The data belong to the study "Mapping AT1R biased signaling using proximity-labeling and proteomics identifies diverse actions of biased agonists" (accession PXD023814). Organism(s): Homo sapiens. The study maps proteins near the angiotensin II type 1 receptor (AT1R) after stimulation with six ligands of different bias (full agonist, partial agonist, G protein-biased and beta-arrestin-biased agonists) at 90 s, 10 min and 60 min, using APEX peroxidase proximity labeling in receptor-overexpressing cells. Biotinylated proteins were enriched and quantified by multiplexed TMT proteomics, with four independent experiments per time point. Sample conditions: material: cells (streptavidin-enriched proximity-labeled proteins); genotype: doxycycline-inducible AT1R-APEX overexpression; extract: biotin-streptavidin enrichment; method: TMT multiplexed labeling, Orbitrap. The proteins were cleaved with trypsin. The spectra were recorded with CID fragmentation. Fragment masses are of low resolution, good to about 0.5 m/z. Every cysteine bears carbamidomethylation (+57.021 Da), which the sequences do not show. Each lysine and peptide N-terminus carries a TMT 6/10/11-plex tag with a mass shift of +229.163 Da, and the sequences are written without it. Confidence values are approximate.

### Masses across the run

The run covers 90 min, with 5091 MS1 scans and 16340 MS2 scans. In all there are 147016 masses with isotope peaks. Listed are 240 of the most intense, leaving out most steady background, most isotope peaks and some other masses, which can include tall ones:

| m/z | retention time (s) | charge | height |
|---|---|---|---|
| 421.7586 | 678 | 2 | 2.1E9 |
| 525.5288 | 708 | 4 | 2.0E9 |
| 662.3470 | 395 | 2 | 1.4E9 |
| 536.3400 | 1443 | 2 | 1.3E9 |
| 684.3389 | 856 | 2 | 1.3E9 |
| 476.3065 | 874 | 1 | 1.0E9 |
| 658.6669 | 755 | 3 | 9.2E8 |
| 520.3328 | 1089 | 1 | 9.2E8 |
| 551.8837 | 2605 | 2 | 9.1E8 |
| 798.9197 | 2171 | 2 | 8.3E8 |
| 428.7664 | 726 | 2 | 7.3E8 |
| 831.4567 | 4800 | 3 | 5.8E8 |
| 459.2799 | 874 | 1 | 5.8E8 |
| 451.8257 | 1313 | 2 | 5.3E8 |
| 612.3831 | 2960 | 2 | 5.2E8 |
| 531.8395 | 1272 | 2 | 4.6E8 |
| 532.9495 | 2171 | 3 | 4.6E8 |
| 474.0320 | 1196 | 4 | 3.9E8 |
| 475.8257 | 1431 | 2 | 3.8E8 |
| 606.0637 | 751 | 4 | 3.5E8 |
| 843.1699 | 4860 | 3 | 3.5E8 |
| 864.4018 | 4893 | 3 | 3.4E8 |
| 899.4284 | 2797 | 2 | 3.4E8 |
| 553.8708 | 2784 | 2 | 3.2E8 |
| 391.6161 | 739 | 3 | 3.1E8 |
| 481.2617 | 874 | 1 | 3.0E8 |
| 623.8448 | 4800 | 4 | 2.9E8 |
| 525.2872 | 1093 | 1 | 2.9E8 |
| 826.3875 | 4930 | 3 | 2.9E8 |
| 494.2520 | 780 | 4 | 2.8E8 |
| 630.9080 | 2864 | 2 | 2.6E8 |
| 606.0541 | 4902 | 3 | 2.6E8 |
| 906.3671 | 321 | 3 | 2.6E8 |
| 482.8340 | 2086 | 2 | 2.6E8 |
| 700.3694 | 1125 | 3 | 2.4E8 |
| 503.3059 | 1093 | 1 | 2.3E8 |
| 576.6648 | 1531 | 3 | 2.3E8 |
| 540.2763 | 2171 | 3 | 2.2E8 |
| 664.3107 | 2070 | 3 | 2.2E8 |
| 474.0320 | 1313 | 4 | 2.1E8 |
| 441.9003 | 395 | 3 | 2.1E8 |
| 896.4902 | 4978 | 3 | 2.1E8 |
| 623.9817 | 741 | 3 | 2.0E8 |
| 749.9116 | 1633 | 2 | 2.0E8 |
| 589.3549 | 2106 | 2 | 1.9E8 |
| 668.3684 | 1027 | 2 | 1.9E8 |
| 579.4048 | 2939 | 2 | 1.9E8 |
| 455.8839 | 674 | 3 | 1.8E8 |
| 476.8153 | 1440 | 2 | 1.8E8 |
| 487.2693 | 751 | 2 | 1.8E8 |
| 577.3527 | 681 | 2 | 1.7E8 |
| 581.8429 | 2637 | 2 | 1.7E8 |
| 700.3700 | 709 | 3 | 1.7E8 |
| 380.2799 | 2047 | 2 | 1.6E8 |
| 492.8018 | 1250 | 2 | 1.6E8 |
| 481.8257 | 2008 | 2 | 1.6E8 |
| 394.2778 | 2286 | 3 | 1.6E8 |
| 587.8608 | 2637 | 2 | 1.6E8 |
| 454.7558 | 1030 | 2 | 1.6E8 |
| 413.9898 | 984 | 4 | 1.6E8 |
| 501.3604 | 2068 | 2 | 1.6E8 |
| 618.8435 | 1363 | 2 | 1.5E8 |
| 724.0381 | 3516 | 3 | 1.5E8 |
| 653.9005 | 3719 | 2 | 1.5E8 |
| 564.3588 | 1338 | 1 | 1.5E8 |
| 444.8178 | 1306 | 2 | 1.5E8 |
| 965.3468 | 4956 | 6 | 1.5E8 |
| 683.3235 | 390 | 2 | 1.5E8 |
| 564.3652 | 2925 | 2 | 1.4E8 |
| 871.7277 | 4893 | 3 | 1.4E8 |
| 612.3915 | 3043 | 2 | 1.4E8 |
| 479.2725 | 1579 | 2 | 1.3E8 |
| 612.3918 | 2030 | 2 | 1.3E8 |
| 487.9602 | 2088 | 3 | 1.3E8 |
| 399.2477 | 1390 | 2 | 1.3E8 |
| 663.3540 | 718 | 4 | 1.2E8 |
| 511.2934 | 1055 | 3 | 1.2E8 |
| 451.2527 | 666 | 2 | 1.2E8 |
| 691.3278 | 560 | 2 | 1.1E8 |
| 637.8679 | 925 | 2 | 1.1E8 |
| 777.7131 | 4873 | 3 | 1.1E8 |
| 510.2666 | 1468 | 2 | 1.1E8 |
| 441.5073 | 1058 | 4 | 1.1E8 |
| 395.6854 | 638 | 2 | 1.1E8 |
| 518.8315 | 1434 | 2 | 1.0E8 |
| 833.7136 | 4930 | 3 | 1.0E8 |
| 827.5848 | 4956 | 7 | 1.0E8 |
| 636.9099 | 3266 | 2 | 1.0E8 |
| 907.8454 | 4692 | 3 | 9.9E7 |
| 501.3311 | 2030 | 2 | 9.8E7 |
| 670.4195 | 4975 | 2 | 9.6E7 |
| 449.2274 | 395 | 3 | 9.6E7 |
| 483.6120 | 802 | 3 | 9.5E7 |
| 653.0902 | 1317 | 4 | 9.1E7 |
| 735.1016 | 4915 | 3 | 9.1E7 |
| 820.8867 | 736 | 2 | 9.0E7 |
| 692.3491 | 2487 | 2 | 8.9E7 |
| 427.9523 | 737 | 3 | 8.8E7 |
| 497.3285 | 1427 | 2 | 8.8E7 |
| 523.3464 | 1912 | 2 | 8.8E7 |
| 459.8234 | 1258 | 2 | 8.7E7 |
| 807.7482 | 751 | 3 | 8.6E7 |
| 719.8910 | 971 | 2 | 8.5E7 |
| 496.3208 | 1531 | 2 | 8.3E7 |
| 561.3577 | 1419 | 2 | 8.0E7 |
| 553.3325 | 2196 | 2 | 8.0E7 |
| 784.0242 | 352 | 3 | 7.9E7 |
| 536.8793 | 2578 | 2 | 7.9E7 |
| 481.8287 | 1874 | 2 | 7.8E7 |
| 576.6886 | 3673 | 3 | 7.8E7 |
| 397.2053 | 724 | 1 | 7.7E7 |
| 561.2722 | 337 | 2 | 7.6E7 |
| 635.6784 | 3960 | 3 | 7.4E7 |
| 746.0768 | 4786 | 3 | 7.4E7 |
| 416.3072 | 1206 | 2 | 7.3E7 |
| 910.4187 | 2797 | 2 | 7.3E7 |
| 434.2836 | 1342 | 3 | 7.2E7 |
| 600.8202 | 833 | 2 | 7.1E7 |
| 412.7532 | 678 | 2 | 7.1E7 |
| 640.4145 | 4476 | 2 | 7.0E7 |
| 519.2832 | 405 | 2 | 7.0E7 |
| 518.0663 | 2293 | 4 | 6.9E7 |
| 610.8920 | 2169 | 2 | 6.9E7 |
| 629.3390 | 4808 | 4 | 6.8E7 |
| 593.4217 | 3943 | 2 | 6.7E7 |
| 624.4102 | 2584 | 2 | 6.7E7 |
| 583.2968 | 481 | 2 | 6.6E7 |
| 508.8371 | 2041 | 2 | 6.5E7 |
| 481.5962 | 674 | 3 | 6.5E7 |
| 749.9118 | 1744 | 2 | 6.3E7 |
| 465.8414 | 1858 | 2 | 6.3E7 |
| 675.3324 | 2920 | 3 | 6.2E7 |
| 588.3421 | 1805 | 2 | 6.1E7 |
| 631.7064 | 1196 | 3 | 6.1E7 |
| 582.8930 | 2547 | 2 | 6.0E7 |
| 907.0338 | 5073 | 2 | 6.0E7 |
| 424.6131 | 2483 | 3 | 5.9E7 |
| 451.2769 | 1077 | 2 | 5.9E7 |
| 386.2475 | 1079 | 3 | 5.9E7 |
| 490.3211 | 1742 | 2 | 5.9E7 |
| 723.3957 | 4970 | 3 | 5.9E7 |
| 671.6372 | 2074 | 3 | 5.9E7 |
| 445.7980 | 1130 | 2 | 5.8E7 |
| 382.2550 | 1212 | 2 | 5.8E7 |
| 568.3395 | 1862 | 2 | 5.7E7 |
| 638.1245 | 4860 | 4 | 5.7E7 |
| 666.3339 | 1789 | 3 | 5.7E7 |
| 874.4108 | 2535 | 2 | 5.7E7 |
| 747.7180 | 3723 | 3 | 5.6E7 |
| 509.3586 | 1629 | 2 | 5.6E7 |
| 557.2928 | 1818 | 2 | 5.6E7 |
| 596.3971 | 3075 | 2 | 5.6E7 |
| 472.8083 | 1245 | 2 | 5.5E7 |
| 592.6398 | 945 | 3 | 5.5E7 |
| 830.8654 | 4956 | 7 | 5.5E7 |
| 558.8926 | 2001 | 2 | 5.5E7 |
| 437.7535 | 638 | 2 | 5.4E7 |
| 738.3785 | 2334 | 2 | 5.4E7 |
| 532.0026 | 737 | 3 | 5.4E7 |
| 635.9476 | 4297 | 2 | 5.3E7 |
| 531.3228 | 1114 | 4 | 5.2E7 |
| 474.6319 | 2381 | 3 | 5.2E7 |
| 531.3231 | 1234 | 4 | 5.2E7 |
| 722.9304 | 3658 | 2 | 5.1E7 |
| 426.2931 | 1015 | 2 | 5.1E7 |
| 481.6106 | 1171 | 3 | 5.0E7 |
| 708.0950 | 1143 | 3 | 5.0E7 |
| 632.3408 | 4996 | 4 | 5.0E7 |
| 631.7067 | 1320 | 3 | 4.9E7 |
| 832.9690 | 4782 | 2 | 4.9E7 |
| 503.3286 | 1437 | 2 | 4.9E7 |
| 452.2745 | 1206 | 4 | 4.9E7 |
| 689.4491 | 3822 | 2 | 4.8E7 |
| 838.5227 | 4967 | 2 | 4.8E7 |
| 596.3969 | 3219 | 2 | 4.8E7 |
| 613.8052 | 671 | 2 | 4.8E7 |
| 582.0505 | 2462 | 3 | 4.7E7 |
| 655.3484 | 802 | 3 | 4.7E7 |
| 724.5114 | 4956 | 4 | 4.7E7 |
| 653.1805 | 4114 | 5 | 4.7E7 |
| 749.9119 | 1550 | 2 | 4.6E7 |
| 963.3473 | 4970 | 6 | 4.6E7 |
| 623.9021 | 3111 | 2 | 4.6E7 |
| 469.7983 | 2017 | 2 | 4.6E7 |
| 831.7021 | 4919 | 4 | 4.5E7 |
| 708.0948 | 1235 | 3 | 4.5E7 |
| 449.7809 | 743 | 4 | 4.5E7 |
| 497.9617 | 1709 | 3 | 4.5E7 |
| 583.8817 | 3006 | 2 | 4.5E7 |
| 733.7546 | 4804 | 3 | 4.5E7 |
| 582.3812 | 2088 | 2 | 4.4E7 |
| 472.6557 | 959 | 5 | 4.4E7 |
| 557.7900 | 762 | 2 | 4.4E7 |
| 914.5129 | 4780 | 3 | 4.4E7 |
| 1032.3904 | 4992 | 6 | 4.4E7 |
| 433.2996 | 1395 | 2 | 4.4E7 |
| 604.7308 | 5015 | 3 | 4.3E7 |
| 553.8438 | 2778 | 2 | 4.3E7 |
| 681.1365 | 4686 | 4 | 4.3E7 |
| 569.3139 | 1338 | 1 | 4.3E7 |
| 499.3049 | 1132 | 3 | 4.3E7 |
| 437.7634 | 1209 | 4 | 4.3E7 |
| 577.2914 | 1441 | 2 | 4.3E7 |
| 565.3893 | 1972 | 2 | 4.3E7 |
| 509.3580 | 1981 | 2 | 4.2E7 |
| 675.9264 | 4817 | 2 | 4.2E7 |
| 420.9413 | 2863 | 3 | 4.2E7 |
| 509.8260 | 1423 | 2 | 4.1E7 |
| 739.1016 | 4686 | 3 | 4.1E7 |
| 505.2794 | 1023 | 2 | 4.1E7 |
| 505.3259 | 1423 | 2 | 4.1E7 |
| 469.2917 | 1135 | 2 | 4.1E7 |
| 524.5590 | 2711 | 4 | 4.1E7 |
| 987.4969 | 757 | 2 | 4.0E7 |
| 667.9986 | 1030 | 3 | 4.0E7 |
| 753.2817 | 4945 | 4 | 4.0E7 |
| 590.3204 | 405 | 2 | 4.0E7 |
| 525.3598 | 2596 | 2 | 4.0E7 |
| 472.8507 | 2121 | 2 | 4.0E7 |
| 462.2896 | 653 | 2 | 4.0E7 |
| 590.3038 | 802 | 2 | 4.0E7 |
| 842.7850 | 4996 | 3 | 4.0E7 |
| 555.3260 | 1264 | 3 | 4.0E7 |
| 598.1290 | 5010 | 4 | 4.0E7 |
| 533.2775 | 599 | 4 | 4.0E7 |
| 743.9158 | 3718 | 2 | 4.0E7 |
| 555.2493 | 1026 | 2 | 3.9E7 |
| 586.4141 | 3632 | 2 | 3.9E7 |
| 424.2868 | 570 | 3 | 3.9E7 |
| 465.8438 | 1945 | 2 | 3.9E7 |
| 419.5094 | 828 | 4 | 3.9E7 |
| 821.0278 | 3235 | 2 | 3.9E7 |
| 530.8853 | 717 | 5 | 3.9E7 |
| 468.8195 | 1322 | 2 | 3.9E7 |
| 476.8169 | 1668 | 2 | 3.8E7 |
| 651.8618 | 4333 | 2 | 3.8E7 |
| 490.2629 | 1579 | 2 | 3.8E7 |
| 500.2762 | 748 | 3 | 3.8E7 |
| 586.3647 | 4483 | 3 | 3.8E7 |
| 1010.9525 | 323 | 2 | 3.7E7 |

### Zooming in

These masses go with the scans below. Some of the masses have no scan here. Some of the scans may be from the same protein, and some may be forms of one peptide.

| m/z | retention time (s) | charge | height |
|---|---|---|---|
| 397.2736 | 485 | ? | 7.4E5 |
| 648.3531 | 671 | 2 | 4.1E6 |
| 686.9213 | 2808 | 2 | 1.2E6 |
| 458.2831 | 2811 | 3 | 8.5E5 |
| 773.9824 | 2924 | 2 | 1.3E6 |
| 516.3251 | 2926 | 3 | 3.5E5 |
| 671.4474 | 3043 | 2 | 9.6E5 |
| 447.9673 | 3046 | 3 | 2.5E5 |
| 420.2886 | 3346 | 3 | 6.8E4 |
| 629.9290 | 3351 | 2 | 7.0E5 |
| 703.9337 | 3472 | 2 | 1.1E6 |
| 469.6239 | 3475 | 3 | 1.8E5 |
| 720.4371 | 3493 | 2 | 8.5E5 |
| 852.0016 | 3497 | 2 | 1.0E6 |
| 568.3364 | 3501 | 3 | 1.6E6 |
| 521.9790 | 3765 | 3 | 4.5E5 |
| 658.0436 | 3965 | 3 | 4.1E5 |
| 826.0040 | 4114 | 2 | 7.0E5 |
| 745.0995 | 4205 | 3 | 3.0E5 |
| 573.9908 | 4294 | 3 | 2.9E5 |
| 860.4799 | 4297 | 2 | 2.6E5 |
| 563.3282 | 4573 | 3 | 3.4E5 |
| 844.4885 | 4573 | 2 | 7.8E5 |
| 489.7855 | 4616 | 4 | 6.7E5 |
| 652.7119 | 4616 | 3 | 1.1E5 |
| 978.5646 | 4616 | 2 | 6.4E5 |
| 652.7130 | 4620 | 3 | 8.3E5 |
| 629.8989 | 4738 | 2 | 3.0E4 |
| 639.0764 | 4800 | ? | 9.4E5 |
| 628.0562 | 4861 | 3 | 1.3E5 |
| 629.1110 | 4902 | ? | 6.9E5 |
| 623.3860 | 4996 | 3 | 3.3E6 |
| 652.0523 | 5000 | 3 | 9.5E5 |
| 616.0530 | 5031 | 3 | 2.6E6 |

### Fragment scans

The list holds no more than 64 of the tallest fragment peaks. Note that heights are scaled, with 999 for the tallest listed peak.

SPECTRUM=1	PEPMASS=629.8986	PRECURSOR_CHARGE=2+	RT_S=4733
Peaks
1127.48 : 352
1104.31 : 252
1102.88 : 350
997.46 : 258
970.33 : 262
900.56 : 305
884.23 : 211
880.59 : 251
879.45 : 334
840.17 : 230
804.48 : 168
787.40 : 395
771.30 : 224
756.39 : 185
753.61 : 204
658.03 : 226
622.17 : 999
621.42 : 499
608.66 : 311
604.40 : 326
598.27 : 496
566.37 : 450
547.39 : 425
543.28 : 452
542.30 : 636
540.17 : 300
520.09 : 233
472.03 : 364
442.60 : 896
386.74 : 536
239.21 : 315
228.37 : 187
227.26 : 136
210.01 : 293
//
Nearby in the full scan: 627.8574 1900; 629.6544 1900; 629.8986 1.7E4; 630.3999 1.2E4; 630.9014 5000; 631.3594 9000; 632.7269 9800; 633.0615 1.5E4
Putative peptide: not identified

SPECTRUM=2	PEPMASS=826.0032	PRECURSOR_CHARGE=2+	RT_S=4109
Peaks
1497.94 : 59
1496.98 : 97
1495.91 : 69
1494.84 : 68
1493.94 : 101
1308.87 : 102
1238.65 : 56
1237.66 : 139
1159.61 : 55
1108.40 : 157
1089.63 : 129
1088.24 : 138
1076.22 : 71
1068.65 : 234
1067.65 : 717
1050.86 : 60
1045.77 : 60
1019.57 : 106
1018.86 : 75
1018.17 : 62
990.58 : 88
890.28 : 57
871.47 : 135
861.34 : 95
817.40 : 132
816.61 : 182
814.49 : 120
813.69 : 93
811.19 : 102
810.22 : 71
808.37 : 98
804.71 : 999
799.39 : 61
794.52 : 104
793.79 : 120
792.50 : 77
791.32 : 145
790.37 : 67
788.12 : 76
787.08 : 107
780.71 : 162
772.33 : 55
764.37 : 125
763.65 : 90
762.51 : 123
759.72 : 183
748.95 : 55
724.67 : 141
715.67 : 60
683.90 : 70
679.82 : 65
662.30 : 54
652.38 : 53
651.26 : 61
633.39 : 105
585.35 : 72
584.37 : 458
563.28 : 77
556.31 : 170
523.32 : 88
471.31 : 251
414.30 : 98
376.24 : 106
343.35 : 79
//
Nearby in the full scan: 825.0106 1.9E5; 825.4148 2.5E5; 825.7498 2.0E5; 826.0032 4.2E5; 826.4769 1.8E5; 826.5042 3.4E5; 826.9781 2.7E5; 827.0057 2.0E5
Putative peptide: LAGLPVGYQFK
Probability: 99%
Next best: -
Annotation: 376.24 y1 | 523.32 y2 | 651.26 y3 | 814.49 y4 | 871.47 y5 | 1067.65 y7 | 1237.66 y9 | 1308.87 y10 | 343.35 b1 | 414.30 b2 | 471.31 b3 | 584.37 b4 | 633.39 y3-H2O | 762.51 b6-H2O | 556.31 a4 | 585.35 b4 13C | 1068.65 y7 13C | 1238.65 y9 13C

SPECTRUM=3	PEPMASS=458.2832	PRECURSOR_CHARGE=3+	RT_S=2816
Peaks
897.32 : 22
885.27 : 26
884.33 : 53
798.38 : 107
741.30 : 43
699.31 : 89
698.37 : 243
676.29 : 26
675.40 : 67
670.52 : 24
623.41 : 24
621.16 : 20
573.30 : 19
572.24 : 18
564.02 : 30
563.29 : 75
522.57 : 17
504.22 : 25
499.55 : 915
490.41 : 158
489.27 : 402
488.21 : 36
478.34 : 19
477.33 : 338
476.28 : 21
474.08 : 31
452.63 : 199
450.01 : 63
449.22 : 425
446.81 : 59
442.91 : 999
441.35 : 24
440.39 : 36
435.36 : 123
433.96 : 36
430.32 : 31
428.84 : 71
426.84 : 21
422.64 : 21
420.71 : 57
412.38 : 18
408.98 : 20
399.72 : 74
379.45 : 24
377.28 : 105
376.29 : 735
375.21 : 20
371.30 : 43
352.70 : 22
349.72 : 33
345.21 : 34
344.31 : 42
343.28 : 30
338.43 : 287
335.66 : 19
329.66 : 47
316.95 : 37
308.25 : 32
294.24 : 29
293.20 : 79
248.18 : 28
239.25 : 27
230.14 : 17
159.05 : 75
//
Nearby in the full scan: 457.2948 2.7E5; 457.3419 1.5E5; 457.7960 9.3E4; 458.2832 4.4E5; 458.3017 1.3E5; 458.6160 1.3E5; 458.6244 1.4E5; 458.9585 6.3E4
Putative peptide: GNSPLWLK
Probability: 85%
Next best: PSNGIWIK (confidence 5%)
More than one sequence is compatible with the scan.
Annotation, taking the likeliest candidate: 376.29 y1 | 489.27 y2 | 675.40 y3 | 338.43 y3++ | 488.21 b3 | 293.20 b4++ | 698.37 b5 | 349.72 b5++ | 442.91 b6++ | 499.55 b7++ | 452.63 p-H2O+++ | 159.05 immonium W | 377.28 y1 13C | 490.41 y2 13C | 676.29 y3 13C | 699.31 b5 13C

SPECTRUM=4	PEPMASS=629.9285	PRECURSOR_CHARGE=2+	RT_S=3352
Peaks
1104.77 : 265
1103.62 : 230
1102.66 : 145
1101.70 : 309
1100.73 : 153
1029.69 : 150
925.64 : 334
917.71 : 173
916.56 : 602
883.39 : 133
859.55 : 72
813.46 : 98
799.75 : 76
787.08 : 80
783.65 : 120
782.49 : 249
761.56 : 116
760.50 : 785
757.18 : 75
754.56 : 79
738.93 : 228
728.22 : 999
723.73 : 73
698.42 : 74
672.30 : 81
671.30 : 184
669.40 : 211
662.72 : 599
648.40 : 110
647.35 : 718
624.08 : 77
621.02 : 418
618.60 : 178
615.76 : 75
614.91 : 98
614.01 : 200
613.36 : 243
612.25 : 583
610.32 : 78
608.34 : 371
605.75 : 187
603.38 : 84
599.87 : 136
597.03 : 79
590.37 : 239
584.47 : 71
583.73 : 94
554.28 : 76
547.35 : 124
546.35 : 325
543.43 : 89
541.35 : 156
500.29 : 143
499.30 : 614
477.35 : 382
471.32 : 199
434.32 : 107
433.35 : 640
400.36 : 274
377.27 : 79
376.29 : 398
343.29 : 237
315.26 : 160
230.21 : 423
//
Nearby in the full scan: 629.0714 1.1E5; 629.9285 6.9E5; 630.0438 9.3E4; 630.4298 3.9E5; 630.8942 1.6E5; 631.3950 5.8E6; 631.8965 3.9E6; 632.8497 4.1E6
Putative peptide: IGVLGITK
Probability: 99%
Next best: -
Annotation: 376.29 y1 | 477.35 y2 | 590.37 y3 | 647.35 y4 | 760.50 y5 | 859.55 y6 | 916.56 y7 | 343.29 b1 | 400.36 b2 | 499.30 b3 | 612.25 b4 | 669.40 b5 | 782.49 b6 | 315.26 a1 | 471.32 a3 | 584.47 a4 | 754.56 a6 | 621.02 p-H2O++ | 377.27 y1 13C | 500.29 b3 13C | 613.36 b4 13C | 648.40 y4 13C | 761.56 y5 13C | 783.65 b6 13C | 917.71 y7 13C

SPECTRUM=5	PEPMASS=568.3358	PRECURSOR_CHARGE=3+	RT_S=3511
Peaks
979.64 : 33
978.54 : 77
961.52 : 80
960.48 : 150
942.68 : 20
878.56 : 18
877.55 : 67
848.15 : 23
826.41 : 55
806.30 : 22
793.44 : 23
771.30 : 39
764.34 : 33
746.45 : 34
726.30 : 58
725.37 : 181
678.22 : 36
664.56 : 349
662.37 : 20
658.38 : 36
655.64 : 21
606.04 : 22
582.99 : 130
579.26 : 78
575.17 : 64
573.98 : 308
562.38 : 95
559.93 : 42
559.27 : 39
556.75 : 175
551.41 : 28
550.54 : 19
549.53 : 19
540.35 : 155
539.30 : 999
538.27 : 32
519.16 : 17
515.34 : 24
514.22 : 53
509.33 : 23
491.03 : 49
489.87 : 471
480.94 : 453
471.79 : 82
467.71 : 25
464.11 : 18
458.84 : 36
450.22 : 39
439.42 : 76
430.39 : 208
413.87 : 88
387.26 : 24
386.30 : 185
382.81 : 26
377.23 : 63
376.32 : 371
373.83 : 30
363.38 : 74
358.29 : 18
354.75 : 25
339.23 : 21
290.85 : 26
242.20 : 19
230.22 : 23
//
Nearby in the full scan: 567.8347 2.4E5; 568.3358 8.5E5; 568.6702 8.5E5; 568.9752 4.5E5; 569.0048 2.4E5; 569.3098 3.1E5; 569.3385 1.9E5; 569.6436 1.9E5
Putative peptide: GVPPPSITWYK
Probability: 99%
Next best: -
Annotation: 376.32 y1 | 539.30 y2 | 725.37 y3 | 826.41 y4 | 413.87 y4++ | 386.30 b2 | 339.23 b5++ | 764.34 b6 | 382.81 b6++ | 877.55 b7 | 978.54 b8 | 489.87 b8++ | 582.99 b9++ | 664.56 b10++ | 746.45 b6-H2O | 430.39 b7-H2O++ | 960.48 b8-H2O | 480.94 b8-H2O++ | 573.98 b9-H2O++ | 377.23 y1 13C | 387.26 b2 13C | 540.35 y2 13C | 726.30 y3 13C | 878.56 b7 13C | 961.52 b8-H2O 13C | 979.64 b8 13C

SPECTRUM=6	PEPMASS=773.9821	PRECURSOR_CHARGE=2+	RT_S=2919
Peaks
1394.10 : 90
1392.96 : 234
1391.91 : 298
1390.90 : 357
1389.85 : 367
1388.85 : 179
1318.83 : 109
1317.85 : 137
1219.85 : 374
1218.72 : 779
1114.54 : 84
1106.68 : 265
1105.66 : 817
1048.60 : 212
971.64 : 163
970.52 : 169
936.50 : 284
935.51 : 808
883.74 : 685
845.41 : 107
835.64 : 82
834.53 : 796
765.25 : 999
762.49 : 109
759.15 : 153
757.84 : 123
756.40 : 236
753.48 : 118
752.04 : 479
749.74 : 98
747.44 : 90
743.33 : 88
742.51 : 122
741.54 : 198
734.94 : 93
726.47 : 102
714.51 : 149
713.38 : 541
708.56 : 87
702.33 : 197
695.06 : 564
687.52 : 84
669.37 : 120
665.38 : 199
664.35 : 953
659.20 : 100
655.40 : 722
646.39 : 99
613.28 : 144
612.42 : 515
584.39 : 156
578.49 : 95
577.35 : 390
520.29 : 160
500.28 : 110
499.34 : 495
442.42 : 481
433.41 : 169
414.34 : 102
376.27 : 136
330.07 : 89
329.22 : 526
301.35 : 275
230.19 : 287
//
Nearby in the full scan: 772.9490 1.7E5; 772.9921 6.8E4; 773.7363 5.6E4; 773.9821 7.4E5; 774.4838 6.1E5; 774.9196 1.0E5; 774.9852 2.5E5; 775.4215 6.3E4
Putative peptide: VIGLTGISGSGK
Probability: 99%
Next best: -
Annotation: 376.27 y1 | 433.41 y2 | 520.29 y3 | 577.35 y4 | 664.35 y5 | 834.53 y7 | 935.51 y8 | 1048.60 y9 | 1105.66 y10 | 1218.72 y11 | 329.22 b1 | 442.42 b2 | 499.34 b3 | 612.42 b4 | 713.38 b5 | 970.52 b8 | 1114.54 b10 | 646.39 y5-H2O | 301.35 a1 | 414.34 a2 | 584.39 a4 | 765.25 p-H2O++ | 500.28 b3 13C | 578.49 y4 13C | 613.28 b4 13C | 665.38 y5 13C | 714.51 b5 13C | 835.64 y7 13C | 936.50 y8 13C | 1106.68 y10 13C | 1219.85 y11 13C

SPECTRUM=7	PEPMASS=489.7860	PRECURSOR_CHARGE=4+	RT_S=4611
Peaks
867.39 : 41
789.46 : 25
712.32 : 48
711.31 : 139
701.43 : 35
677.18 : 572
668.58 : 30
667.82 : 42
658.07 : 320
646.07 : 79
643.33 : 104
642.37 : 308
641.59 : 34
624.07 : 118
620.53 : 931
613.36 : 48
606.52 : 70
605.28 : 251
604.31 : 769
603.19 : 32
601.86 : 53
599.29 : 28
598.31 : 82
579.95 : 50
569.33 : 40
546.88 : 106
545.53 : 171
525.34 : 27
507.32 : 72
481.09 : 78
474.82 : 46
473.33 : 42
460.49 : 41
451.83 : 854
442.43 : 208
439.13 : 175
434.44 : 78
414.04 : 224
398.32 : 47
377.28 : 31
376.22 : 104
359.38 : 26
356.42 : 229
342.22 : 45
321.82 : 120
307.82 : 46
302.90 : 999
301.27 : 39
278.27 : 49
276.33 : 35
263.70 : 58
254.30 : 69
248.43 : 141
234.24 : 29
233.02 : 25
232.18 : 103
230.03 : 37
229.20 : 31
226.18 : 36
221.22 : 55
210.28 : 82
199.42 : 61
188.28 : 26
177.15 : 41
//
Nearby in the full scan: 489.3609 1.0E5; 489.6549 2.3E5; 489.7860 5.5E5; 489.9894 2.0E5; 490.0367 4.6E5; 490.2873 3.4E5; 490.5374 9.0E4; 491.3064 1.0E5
Putative peptide: APPFPQPQFIPMK
Probability: 99%
Next best: -
Annotation: 376.22 y1 | 507.32 y2 | 604.31 y3 | 302.90 y3++ | 545.53 y7++ | 658.07 y9++ | 301.27 b1 | 398.32 b2 | 642.37 b4 | 321.82 b4++ | 867.39 b6 | 546.88 b8++ | 620.53 b9++ | 677.18 b10++ | 711.31 a5 | 377.28 y1 13C | 605.28 y3 13C | 643.33 b4 13C

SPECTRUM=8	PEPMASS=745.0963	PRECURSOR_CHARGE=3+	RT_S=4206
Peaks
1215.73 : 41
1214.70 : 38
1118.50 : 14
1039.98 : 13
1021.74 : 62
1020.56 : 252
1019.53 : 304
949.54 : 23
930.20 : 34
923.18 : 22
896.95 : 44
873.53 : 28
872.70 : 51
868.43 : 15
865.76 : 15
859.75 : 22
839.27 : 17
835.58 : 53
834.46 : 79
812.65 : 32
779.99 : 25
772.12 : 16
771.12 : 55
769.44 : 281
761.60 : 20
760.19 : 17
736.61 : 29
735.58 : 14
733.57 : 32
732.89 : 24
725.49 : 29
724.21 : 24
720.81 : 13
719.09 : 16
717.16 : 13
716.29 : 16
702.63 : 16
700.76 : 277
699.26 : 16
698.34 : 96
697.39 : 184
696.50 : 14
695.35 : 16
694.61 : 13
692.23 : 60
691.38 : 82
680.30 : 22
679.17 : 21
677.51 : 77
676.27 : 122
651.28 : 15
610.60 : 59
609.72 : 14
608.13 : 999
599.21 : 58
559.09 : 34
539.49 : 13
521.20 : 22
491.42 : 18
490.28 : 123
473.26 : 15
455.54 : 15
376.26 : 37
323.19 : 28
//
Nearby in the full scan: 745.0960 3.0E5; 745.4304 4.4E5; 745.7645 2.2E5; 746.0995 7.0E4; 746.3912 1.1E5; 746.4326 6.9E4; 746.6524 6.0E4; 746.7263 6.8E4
Putative peptide: LGPISPPQPPSVSAWNK
Probability: 99%
Next best: -
Annotation: 376.26 y1 | 490.28 y2 | 676.27 y3 | 834.46 y5 | 1020.56 y7 | 1214.70 y9 | 608.13 y9++ | 812.65 y13++ | 697.39 b5 | 1019.53 b8 | 700.76 b12++ | 872.70 b15++ | 691.38 b12-H2O++ | 491.42 y2 13C | 698.34 b5 13C | 835.58 y5 13C | 1021.74 y7 13C

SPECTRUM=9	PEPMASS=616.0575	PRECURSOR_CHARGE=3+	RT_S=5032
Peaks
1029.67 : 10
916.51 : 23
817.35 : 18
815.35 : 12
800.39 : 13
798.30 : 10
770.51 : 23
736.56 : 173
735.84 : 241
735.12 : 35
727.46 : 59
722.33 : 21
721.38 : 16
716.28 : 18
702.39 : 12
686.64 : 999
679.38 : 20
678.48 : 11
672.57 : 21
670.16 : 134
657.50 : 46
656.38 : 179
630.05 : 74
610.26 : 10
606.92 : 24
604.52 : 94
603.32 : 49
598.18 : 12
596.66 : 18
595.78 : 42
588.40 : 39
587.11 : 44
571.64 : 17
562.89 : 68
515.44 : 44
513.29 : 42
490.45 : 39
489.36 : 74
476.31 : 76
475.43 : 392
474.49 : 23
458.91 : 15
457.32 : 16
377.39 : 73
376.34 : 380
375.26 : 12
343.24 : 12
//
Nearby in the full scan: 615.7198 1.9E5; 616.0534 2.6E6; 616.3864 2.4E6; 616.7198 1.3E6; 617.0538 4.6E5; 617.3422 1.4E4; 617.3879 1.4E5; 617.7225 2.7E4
Putative peptide: SLLIPYLDNLVK
Probability: 90%
Next best: -
Annotation: 376.34 y1 | 475.43 y2 | 588.40 y3 | 595.78 y8++ | 656.38 b4 | 916.51 b6 | 630.05 b9++ | 686.64 b10++ | 735.84 b11++ | 377.39 y1 13C | 476.31 y2 13C | 657.50 b4 13C

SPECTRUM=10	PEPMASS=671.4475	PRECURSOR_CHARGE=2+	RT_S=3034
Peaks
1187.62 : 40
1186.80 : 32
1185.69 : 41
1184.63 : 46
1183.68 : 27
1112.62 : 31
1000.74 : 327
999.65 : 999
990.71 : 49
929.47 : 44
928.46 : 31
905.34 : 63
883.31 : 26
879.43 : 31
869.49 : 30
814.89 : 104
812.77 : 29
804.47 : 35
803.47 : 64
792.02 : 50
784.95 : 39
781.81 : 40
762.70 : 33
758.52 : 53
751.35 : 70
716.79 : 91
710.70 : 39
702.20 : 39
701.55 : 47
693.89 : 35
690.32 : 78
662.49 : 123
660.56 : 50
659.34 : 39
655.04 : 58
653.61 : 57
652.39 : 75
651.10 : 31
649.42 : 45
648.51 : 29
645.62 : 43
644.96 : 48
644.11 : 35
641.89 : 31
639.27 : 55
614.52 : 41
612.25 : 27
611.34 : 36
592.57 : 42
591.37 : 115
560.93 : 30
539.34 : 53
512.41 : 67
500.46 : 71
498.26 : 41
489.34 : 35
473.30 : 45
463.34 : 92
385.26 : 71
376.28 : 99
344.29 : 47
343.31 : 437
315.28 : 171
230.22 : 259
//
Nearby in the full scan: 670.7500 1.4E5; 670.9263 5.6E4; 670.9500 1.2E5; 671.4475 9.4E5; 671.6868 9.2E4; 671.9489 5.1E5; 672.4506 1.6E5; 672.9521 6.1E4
Putative peptide: IPVLVQSK
Probability: 99%
Next best: -
Annotation: 376.28 y1 | 463.34 y2 | 591.37 y3 | 690.32 y4 | 803.47 y5 | 999.65 y7 | 343.31 b1 | 539.34 b3 | 652.39 b4 | 315.28 a1 | 662.49 p-H2O++ | 804.47 y5 13C | 1000.74 y7 13C

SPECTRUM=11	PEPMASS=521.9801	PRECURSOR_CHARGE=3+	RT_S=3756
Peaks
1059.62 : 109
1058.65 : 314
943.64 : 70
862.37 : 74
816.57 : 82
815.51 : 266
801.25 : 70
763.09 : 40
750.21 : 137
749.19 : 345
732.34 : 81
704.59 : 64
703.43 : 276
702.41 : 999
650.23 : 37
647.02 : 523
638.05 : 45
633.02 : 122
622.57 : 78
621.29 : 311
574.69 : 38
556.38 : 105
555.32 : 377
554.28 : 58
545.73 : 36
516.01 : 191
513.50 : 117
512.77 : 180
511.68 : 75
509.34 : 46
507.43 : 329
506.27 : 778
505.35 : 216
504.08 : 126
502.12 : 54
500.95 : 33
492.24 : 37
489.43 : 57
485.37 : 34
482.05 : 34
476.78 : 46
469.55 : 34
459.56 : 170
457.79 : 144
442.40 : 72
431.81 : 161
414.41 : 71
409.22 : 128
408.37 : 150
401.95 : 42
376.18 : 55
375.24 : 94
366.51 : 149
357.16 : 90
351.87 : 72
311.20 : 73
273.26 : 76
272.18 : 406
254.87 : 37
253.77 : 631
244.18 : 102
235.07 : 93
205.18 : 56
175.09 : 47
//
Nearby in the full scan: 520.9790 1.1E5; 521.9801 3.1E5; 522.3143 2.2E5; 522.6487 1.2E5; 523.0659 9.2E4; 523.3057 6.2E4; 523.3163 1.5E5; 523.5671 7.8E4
Putative peptide: VLLFLQDPHPR
Probability: 99%
Next best: -
Annotation: 175.09 y1 | 272.18 y2 | 409.22 y3 | 205.18 y3++ | 506.27 y4 | 253.77 y4++ | 621.29 y5 | 311.20 y5++ | 749.19 y6 | 375.24 y6++ | 862.37 y7 | 431.81 y7++ | 505.35 y8++ | 442.40 b2 | 555.32 b3 | 702.41 b4 | 815.51 b5 | 408.37 b5++ | 943.64 b6 | 1058.65 b7 | 647.02 b9++ | 732.34 y6-NH3 | 414.41 a2 | 516.01 p-H2O+++ | 507.43 y4 13C | 556.38 b3 13C | 703.43 b4 13C | 750.21 y6 13C | 816.57 b5 13C | 1059.62 b7 13C

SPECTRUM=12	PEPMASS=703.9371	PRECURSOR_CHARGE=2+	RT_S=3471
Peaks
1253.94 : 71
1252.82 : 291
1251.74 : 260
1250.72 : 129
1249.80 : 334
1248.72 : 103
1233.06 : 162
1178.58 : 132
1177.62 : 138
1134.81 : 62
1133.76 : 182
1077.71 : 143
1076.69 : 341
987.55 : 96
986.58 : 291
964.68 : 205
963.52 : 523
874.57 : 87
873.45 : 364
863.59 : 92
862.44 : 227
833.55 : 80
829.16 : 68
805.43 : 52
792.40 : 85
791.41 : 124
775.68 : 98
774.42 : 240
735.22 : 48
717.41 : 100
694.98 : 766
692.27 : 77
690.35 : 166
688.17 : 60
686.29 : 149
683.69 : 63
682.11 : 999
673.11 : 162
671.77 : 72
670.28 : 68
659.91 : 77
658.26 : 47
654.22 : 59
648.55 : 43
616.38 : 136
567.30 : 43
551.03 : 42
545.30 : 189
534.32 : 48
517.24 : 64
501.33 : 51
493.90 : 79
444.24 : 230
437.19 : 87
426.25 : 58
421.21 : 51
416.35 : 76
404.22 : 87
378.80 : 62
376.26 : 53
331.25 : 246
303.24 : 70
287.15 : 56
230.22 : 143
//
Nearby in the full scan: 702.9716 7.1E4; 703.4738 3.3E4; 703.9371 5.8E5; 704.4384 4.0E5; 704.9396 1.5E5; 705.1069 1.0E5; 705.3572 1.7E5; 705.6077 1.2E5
Putative peptide: TITATGVLFVR
Probability: 90%
Next best: -
Annotation: 421.21 y3 | 534.32 y4 | 690.35 y6 | 791.41 y7 | 862.44 y8 | 963.52 y9 | 1076.69 y10 | 331.25 b1 | 444.24 b2 | 545.30 b3 | 616.38 b4 | 717.41 b5 | 774.42 b6 | 873.45 b7 | 986.58 b8 | 1133.76 b9 | 404.22 y3-NH3 | 426.25 b2-H2O | 303.24 a1 | 416.35 a2 | 694.98 p-H2O++ | 863.59 y8 13C | 874.57 b7 13C | 964.68 y9 13C | 987.55 b8 13C | 1077.71 y10 13C | 1134.81 b9 13C

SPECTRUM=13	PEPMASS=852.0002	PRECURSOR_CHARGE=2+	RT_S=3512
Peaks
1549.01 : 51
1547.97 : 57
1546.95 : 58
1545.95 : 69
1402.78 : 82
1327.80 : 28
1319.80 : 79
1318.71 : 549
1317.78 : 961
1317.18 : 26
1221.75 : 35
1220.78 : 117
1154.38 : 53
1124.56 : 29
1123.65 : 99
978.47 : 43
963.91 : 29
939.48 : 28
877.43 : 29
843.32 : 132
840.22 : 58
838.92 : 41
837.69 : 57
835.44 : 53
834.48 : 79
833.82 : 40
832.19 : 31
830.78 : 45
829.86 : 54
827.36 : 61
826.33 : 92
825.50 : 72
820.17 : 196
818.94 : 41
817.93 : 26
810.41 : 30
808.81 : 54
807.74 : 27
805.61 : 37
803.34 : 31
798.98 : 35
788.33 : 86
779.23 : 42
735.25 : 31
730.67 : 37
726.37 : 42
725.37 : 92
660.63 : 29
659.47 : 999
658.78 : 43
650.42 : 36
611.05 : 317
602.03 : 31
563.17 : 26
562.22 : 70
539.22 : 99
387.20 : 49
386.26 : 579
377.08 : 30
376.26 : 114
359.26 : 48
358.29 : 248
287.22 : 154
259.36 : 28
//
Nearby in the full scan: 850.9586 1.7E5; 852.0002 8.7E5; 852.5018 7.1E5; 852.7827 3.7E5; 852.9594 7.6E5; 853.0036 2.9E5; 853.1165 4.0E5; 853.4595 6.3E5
The same neutral mass as scan 5, in a different charge state and at about the same time. Recurring here: scan 5's b2, b7, b8, y1, y2, y3 and y4.
Putative peptide: GVPPPSITWYK
Probability: 99%
Next best: -
Annotation: 376.26 y1 | 539.22 y2 | 725.37 y3 | 826.33 y4 | 939.48 y5 | 1123.65 y7 | 1220.78 y8 | 611.05 y8++ | 1317.78 y9 | 659.47 y9++ | 287.22 b1 | 386.26 b2 | 877.43 b7 | 978.47 b8 | 1327.80 b10 | 358.29 a2 or y1-H2O | 843.32 p-H2O++ | 377.08 y1 13C | 387.20 b2 13C | 726.37 y3 13C | 827.36 y4 13C | 1124.56 y7 13C | 1221.75 y8 13C | 1318.71 y9 13C

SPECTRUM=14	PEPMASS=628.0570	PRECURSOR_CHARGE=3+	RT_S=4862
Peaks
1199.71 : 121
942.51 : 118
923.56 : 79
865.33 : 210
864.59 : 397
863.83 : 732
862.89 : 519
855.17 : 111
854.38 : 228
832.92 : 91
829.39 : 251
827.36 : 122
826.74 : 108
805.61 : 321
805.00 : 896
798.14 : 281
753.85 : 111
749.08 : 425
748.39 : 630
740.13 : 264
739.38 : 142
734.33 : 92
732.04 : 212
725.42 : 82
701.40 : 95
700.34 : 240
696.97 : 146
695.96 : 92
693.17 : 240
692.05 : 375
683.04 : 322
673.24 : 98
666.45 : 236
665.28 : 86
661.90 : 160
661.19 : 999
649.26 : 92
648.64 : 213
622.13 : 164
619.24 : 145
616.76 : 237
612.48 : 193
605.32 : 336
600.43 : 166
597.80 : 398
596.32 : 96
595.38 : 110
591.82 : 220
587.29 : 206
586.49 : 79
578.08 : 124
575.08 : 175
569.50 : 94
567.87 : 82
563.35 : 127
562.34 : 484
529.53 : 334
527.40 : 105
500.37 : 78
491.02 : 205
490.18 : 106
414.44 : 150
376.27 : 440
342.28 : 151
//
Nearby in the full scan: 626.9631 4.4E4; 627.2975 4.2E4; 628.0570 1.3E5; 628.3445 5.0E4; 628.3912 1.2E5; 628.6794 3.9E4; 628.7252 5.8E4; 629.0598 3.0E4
Putative peptide: ALLRPCLELSLLVR
Probability: 99%
Next best: -
Annotation: 500.37 y4 | 587.29 y5 | 700.34 y6 | 829.39 y7 | 942.51 y8 | 1199.71 y10 | 600.43 y10++ | 342.28 b4++ | 648.64 b9++ | 692.05 b10++ | 748.39 b11++ | 805.00 b12++ | 854.38 b13++ | 665.28 b4-H2O | 666.45 b4-NH3 | 923.56 b6-NH3 | 739.38 b11-H2O++ | 527.40 b7++ or b3 | 622.13 p-H2O+++ | 701.40 y6 13C

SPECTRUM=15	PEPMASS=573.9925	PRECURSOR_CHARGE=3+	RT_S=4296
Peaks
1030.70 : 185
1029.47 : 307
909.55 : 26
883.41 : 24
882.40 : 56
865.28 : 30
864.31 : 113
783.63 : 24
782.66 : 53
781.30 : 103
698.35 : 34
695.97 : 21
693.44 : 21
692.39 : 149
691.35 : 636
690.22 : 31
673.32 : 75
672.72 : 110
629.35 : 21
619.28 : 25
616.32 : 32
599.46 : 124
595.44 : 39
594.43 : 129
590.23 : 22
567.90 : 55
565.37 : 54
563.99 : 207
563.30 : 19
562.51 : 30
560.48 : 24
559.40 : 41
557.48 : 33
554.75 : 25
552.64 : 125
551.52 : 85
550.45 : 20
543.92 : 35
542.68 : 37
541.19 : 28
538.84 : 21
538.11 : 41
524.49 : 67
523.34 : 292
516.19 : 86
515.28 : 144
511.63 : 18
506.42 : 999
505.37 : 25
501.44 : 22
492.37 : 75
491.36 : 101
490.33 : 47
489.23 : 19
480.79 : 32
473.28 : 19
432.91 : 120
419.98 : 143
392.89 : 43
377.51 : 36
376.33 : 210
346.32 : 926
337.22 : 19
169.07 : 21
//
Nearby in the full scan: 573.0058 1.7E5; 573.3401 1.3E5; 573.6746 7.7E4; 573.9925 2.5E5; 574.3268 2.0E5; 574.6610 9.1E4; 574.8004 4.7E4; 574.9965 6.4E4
Putative peptide: FTYGPSFPAFK
Probability: 90%
Next best: -
Annotation: 376.33 y1 | 523.34 y2 | 594.43 y3 | 691.35 y4 | 346.32 y4++ | 419.98 y5++ | 698.35 b4 | 882.40 b6 | 1029.47 b7 | 515.28 b7++ | 563.99 b8++ | 599.46 b9++ | 505.37 y2-H2O | 432.91 b6-H2O++ | 506.42 b7-H2O++ | 554.75 b8-H2O++ | 672.72 b10++ or y10++ | 377.51 y1 13C | 524.49 y2 13C | 595.44 y3 13C | 692.39 y4 13C | 883.41 b6 13C

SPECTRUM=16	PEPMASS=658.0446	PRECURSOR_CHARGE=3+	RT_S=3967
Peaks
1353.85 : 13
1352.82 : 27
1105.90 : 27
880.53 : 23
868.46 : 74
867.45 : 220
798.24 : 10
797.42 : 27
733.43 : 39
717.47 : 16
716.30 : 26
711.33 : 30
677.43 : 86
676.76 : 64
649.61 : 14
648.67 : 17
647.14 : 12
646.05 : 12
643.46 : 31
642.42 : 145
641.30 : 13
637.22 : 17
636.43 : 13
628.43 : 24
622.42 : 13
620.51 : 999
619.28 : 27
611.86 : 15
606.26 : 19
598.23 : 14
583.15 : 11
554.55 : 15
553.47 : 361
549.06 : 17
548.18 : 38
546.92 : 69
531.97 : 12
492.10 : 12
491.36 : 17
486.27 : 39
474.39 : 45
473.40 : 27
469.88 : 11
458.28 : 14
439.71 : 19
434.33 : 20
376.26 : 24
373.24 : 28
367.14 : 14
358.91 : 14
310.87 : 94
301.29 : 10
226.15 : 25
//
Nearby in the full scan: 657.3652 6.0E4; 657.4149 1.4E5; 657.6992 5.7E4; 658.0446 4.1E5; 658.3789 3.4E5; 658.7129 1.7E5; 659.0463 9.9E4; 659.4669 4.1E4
Relative to scan 7, this peptide measures about 16.00 Da heavier. The peaks in common include that scan's b4, b6, b8++, b10++ and y1. Moved by the same mass, divided by the ion's charge: that scan's y3++ to 310.87, y7++ to 553.47.
Putative peptide: APPFPQPQFIPM(ox)K
Probability: 99%
Next best: -
Annotation: 376.26 y1 | 310.87 y3++ | 733.43 y4 | 880.53 y5 | 1105.90 y7 | 553.47 y7++ | 642.42 b4 | 867.45 b6 | 434.33 b6++ | 546.92 b8++ | 1352.82 b10 | 676.76 b10++ | 620.51 y3 or b9++ | 643.46 b4 13C | 868.46 b6 13C | 1353.85 b10 13C

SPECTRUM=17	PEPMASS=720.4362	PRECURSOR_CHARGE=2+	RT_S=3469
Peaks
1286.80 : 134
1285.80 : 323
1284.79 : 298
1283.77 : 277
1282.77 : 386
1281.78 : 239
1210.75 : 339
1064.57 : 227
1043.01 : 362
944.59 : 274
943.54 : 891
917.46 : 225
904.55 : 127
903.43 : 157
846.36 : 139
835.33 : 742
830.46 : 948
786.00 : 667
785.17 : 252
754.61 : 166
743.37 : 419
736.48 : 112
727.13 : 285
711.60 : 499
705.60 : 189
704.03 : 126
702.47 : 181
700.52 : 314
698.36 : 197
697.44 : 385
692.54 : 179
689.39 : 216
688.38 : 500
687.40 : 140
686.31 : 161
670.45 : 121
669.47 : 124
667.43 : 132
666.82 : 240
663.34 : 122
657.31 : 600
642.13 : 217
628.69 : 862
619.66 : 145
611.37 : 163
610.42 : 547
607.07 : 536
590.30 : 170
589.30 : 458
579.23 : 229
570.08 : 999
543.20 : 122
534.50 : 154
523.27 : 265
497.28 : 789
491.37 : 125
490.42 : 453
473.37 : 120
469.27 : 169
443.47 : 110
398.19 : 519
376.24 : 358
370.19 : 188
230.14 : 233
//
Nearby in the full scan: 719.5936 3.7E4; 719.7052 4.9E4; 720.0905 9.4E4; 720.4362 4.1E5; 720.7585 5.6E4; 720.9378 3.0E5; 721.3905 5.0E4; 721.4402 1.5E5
Putative peptide: PAVLSGYFK
Probability: 99%
Next best: -
Annotation: 376.24 y1 | 523.27 y2 | 686.31 y3 | 743.37 y4 | 830.46 y5 | 943.54 y6 | 398.19 b2 | 497.28 b3 | 610.42 b4 | 697.44 b5 | 917.46 b7 | 1064.57 b8 | 736.48 b6-H2O | 370.19 a2 | 469.27 a3 | 669.47 a5 or y3-NH3 | 711.60 p-H2O++ | 611.37 b4 13C | 698.36 b5 13C | 944.59 y6 13C

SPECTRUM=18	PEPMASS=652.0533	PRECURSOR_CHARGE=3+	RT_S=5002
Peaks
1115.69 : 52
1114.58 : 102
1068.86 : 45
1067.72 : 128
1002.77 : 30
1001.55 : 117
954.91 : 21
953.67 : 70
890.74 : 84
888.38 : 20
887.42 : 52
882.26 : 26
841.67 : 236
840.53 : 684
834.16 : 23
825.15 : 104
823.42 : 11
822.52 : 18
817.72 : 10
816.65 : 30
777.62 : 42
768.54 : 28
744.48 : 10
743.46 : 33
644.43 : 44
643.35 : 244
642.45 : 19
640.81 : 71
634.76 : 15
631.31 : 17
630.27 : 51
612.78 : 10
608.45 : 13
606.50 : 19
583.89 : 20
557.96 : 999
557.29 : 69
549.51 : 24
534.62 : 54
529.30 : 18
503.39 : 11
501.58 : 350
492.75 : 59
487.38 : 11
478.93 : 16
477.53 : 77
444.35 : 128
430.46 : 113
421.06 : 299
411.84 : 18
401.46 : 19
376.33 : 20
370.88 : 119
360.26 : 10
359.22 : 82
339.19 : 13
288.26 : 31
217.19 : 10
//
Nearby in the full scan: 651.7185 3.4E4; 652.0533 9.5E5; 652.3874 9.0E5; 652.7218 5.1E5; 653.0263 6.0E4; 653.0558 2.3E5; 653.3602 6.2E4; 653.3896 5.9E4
Putative peptide: IGENPFNLPLQTLIR
Probability: 90%
Next best: -
Annotation: 288.26 y2 | 630.27 y5 | 743.46 y6 | 840.53 y7 | 421.06 y7++ | 953.67 y8 | 477.53 y8++ | 1067.72 y9 | 534.62 y9++ | 643.35 b4 | 370.88 b5++ | 887.42 b6 | 444.35 b6++ | 1001.55 b7 | 501.58 b7++ | 1114.58 b8 | 557.96 b8++ | 777.62 b12++ | 834.16 b13++ | 890.74 b14++ | 768.54 b12-H2O++ | 825.15 b13-H2O++ | 631.31 y5 13C | 644.43 b4 13C | 744.48 y6 13C | 841.67 y7 13C | 888.38 b6 13C | 1068.86 y9 13C | 1115.69 b8 13C

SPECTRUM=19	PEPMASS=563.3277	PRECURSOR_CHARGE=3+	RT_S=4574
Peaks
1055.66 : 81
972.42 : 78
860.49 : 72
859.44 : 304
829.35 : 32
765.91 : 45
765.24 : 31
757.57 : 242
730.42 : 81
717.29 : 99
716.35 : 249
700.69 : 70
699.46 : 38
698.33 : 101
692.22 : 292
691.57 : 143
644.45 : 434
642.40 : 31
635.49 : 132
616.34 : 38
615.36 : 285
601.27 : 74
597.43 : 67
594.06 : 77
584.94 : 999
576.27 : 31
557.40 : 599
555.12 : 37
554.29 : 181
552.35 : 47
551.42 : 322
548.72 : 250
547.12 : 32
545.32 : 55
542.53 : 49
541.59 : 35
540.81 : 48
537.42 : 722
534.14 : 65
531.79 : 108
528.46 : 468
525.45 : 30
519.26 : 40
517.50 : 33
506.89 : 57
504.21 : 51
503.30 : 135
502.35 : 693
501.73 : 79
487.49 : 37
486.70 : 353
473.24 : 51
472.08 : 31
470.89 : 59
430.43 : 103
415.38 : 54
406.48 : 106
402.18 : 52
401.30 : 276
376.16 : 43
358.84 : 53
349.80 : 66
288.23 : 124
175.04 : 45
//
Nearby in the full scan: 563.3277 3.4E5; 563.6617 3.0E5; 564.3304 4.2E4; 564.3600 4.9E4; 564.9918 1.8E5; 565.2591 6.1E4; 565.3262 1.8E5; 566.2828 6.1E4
Putative peptide: IEEEELTLTILR
Probability: 99%
Next best: -
Annotation: 175.04 y1 | 288.23 y2 | 401.30 y3 | 502.35 y4 | 615.36 y5 | 716.35 y6 | 358.84 y6++ | 415.38 y7++ | 601.27 b3 | 730.42 b4 | 859.44 b5 | 430.43 b5++ | 972.42 b6 | 486.70 b6++ | 537.42 b7++ | 644.45 b9++ | 757.57 b11++ | 597.43 y5-H2O | 406.48 y7-H2O++ | 1055.66 b7-H2O | 528.46 b7-H2O++ | 584.94 b8-H2O++ | 635.49 b9-H2O++ | 557.40 p-H2O+++ | 402.18 y3 13C | 503.30 y4 13C | 616.34 y5 13C | 717.29 y6 13C | 860.49 b5 13C

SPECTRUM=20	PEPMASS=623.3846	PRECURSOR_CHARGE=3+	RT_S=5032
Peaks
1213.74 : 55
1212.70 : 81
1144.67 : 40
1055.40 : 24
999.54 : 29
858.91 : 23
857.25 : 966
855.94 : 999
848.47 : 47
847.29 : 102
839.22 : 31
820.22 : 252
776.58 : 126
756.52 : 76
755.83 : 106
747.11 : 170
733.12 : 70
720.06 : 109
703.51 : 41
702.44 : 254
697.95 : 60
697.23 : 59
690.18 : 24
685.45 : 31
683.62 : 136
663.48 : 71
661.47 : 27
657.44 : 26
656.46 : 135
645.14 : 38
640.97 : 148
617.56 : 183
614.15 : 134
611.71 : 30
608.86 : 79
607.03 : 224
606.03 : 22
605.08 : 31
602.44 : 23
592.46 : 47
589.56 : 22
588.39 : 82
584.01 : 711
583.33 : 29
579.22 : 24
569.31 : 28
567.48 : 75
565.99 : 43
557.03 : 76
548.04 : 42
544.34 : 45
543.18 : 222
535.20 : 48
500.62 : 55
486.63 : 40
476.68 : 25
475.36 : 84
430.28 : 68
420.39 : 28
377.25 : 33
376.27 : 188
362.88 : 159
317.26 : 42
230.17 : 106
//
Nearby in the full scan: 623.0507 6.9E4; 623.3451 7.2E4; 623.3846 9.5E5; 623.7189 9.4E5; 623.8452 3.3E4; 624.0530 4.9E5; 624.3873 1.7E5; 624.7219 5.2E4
Against scan 9, the neutral mass is about 21.98 Da heavier. Recurring here: that scan's b4, y1, y2 and y3. Shifted by that mass, divided by the ion's charge: that scan's b9++ to 640.97, b11++ to 747.11, y8++ to 607.03.
Putative peptide: SLLIPYLDNLVK with a sodium ion in place of a proton (+21.982 Da); the site is not settled
Probability: 90%
Next best: -
Annotation: 376.27 y1 | 475.36 y2 | 588.39 y3 | 702.44 y4 | 1212.70 y8 | 607.03 y8++ | 663.48 y9++ | 720.06 y10++ | 776.58 y11++ | 317.26 b1 | 430.28 b2 | 656.46 b4 | 584.01 b8++ | 640.97 b9++ | 747.11 b11++ | 685.45 y4-NH3 | 617.56 p-H2O+++ | 377.25 y1 13C | 589.56 y3 13C | 657.44 b4 13C | 703.51 y4 13C | 1213.74 y8 13C

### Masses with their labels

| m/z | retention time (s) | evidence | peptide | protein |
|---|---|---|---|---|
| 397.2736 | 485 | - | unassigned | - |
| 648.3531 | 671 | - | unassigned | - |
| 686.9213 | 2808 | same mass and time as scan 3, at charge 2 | GNSPLWLK | SDK2 |
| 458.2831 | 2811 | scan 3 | GNSPLWLK | SDK2 |
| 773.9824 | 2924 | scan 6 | VIGLTGISGSGK | COASY |
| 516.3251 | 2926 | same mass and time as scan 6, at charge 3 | VIGLTGISGSGK | COASY |
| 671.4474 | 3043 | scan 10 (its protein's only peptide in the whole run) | IPVLVQSK | GTPBP1 (rests on one peptide) |
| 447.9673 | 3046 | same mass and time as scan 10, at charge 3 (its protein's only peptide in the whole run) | IPVLVQSK | GTPBP1 (rests on one peptide) |
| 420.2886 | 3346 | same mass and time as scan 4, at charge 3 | IGVLGITK | SLC23A2 (or a close relative) |
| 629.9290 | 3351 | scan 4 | IGVLGITK | SLC23A2 (or a close relative) |
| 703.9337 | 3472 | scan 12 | TITATGVLFVR | ROR2 |
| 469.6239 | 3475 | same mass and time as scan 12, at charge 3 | TITATGVLFVR | ROR2 |
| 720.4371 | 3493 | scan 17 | PAVLSGYFK | PRRC2C |
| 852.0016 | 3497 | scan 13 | GVPPPSITWYK | SDK2 |
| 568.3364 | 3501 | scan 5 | GVPPPSITWYK | SDK2 |
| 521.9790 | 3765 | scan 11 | VLLFLQDPHPR | IPO5 (or a close relative) |
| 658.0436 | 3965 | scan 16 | APPFPQPQFIPM(ox)K | ROR2 |
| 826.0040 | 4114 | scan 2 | LAGLPVGYQFK | SDK2 |
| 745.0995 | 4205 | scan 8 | LGPISPPQPPSVSAWNK | PRRC2C |
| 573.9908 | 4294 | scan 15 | FTYGPSFPAFK | RALGAPB |
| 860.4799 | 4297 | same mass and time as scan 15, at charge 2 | FTYGPSFPAFK | RALGAPB |
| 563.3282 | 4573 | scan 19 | IEEEELTLTILR | SCRIB |
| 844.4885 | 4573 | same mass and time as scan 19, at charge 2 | IEEEELTLTILR | SCRIB |
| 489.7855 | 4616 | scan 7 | APPFPQPQFIPMK | ROR2 |
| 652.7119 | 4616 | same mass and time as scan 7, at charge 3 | APPFPQPQFIPMK | ROR2 |
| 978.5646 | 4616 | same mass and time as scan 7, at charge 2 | APPFPQPQFIPMK | ROR2 |
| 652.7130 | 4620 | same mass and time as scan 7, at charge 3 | APPFPQPQFIPMK | ROR2 |
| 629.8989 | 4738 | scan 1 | unassigned | - |
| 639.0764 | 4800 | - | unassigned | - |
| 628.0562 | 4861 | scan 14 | ALLRPCLELSLLVR | SCRIB |
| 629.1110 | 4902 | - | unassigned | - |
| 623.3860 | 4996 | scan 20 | SLLIPYLDNLVK plus a sodium ion in place of a proton (+21.982 Da), site not determined | IPO5 |
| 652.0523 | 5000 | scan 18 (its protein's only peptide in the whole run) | IGENPFNLPLQTLIR | TYRO3 (rests on one peptide) |
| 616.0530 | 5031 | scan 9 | SLLIPYLDNLVK | IPO5 |

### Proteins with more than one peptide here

- Scans 2, 3, 5 and 13: 3 peptides of Protein sidekick-2 (SDK2, Q58EX2). These scans cover residues 334-344, 732-742 and 1780-1787 of its 2172 residues.
- Scans 7, 12 and 16: 2 peptides of Tyrosine-protein kinase transmembrane receptor ROR2 (ROR2, Q01974). These scans cover residues 143-153 and 793-805 of its 943 residues.
- Scans 8 and 17: 2 peptides of Protein PRRC2C (PRRC2C, Q9Y520). These scans cover residues 657-665 and 2009-2025 of its 2896 residues.
- Scans 9, 11 and 20: 2 peptides of Importin-5 (IPO5, O00410). These scans cover residues 404-414 and 476-487 of its 1097 residues. 1 of the peptides could also come from a close relative.
- Scans 14 and 19: 2 peptides of Protein scribble homolog (SCRIB, Q14160). These scans cover residues 722-733 and 1077-1090 of its 1655 residues.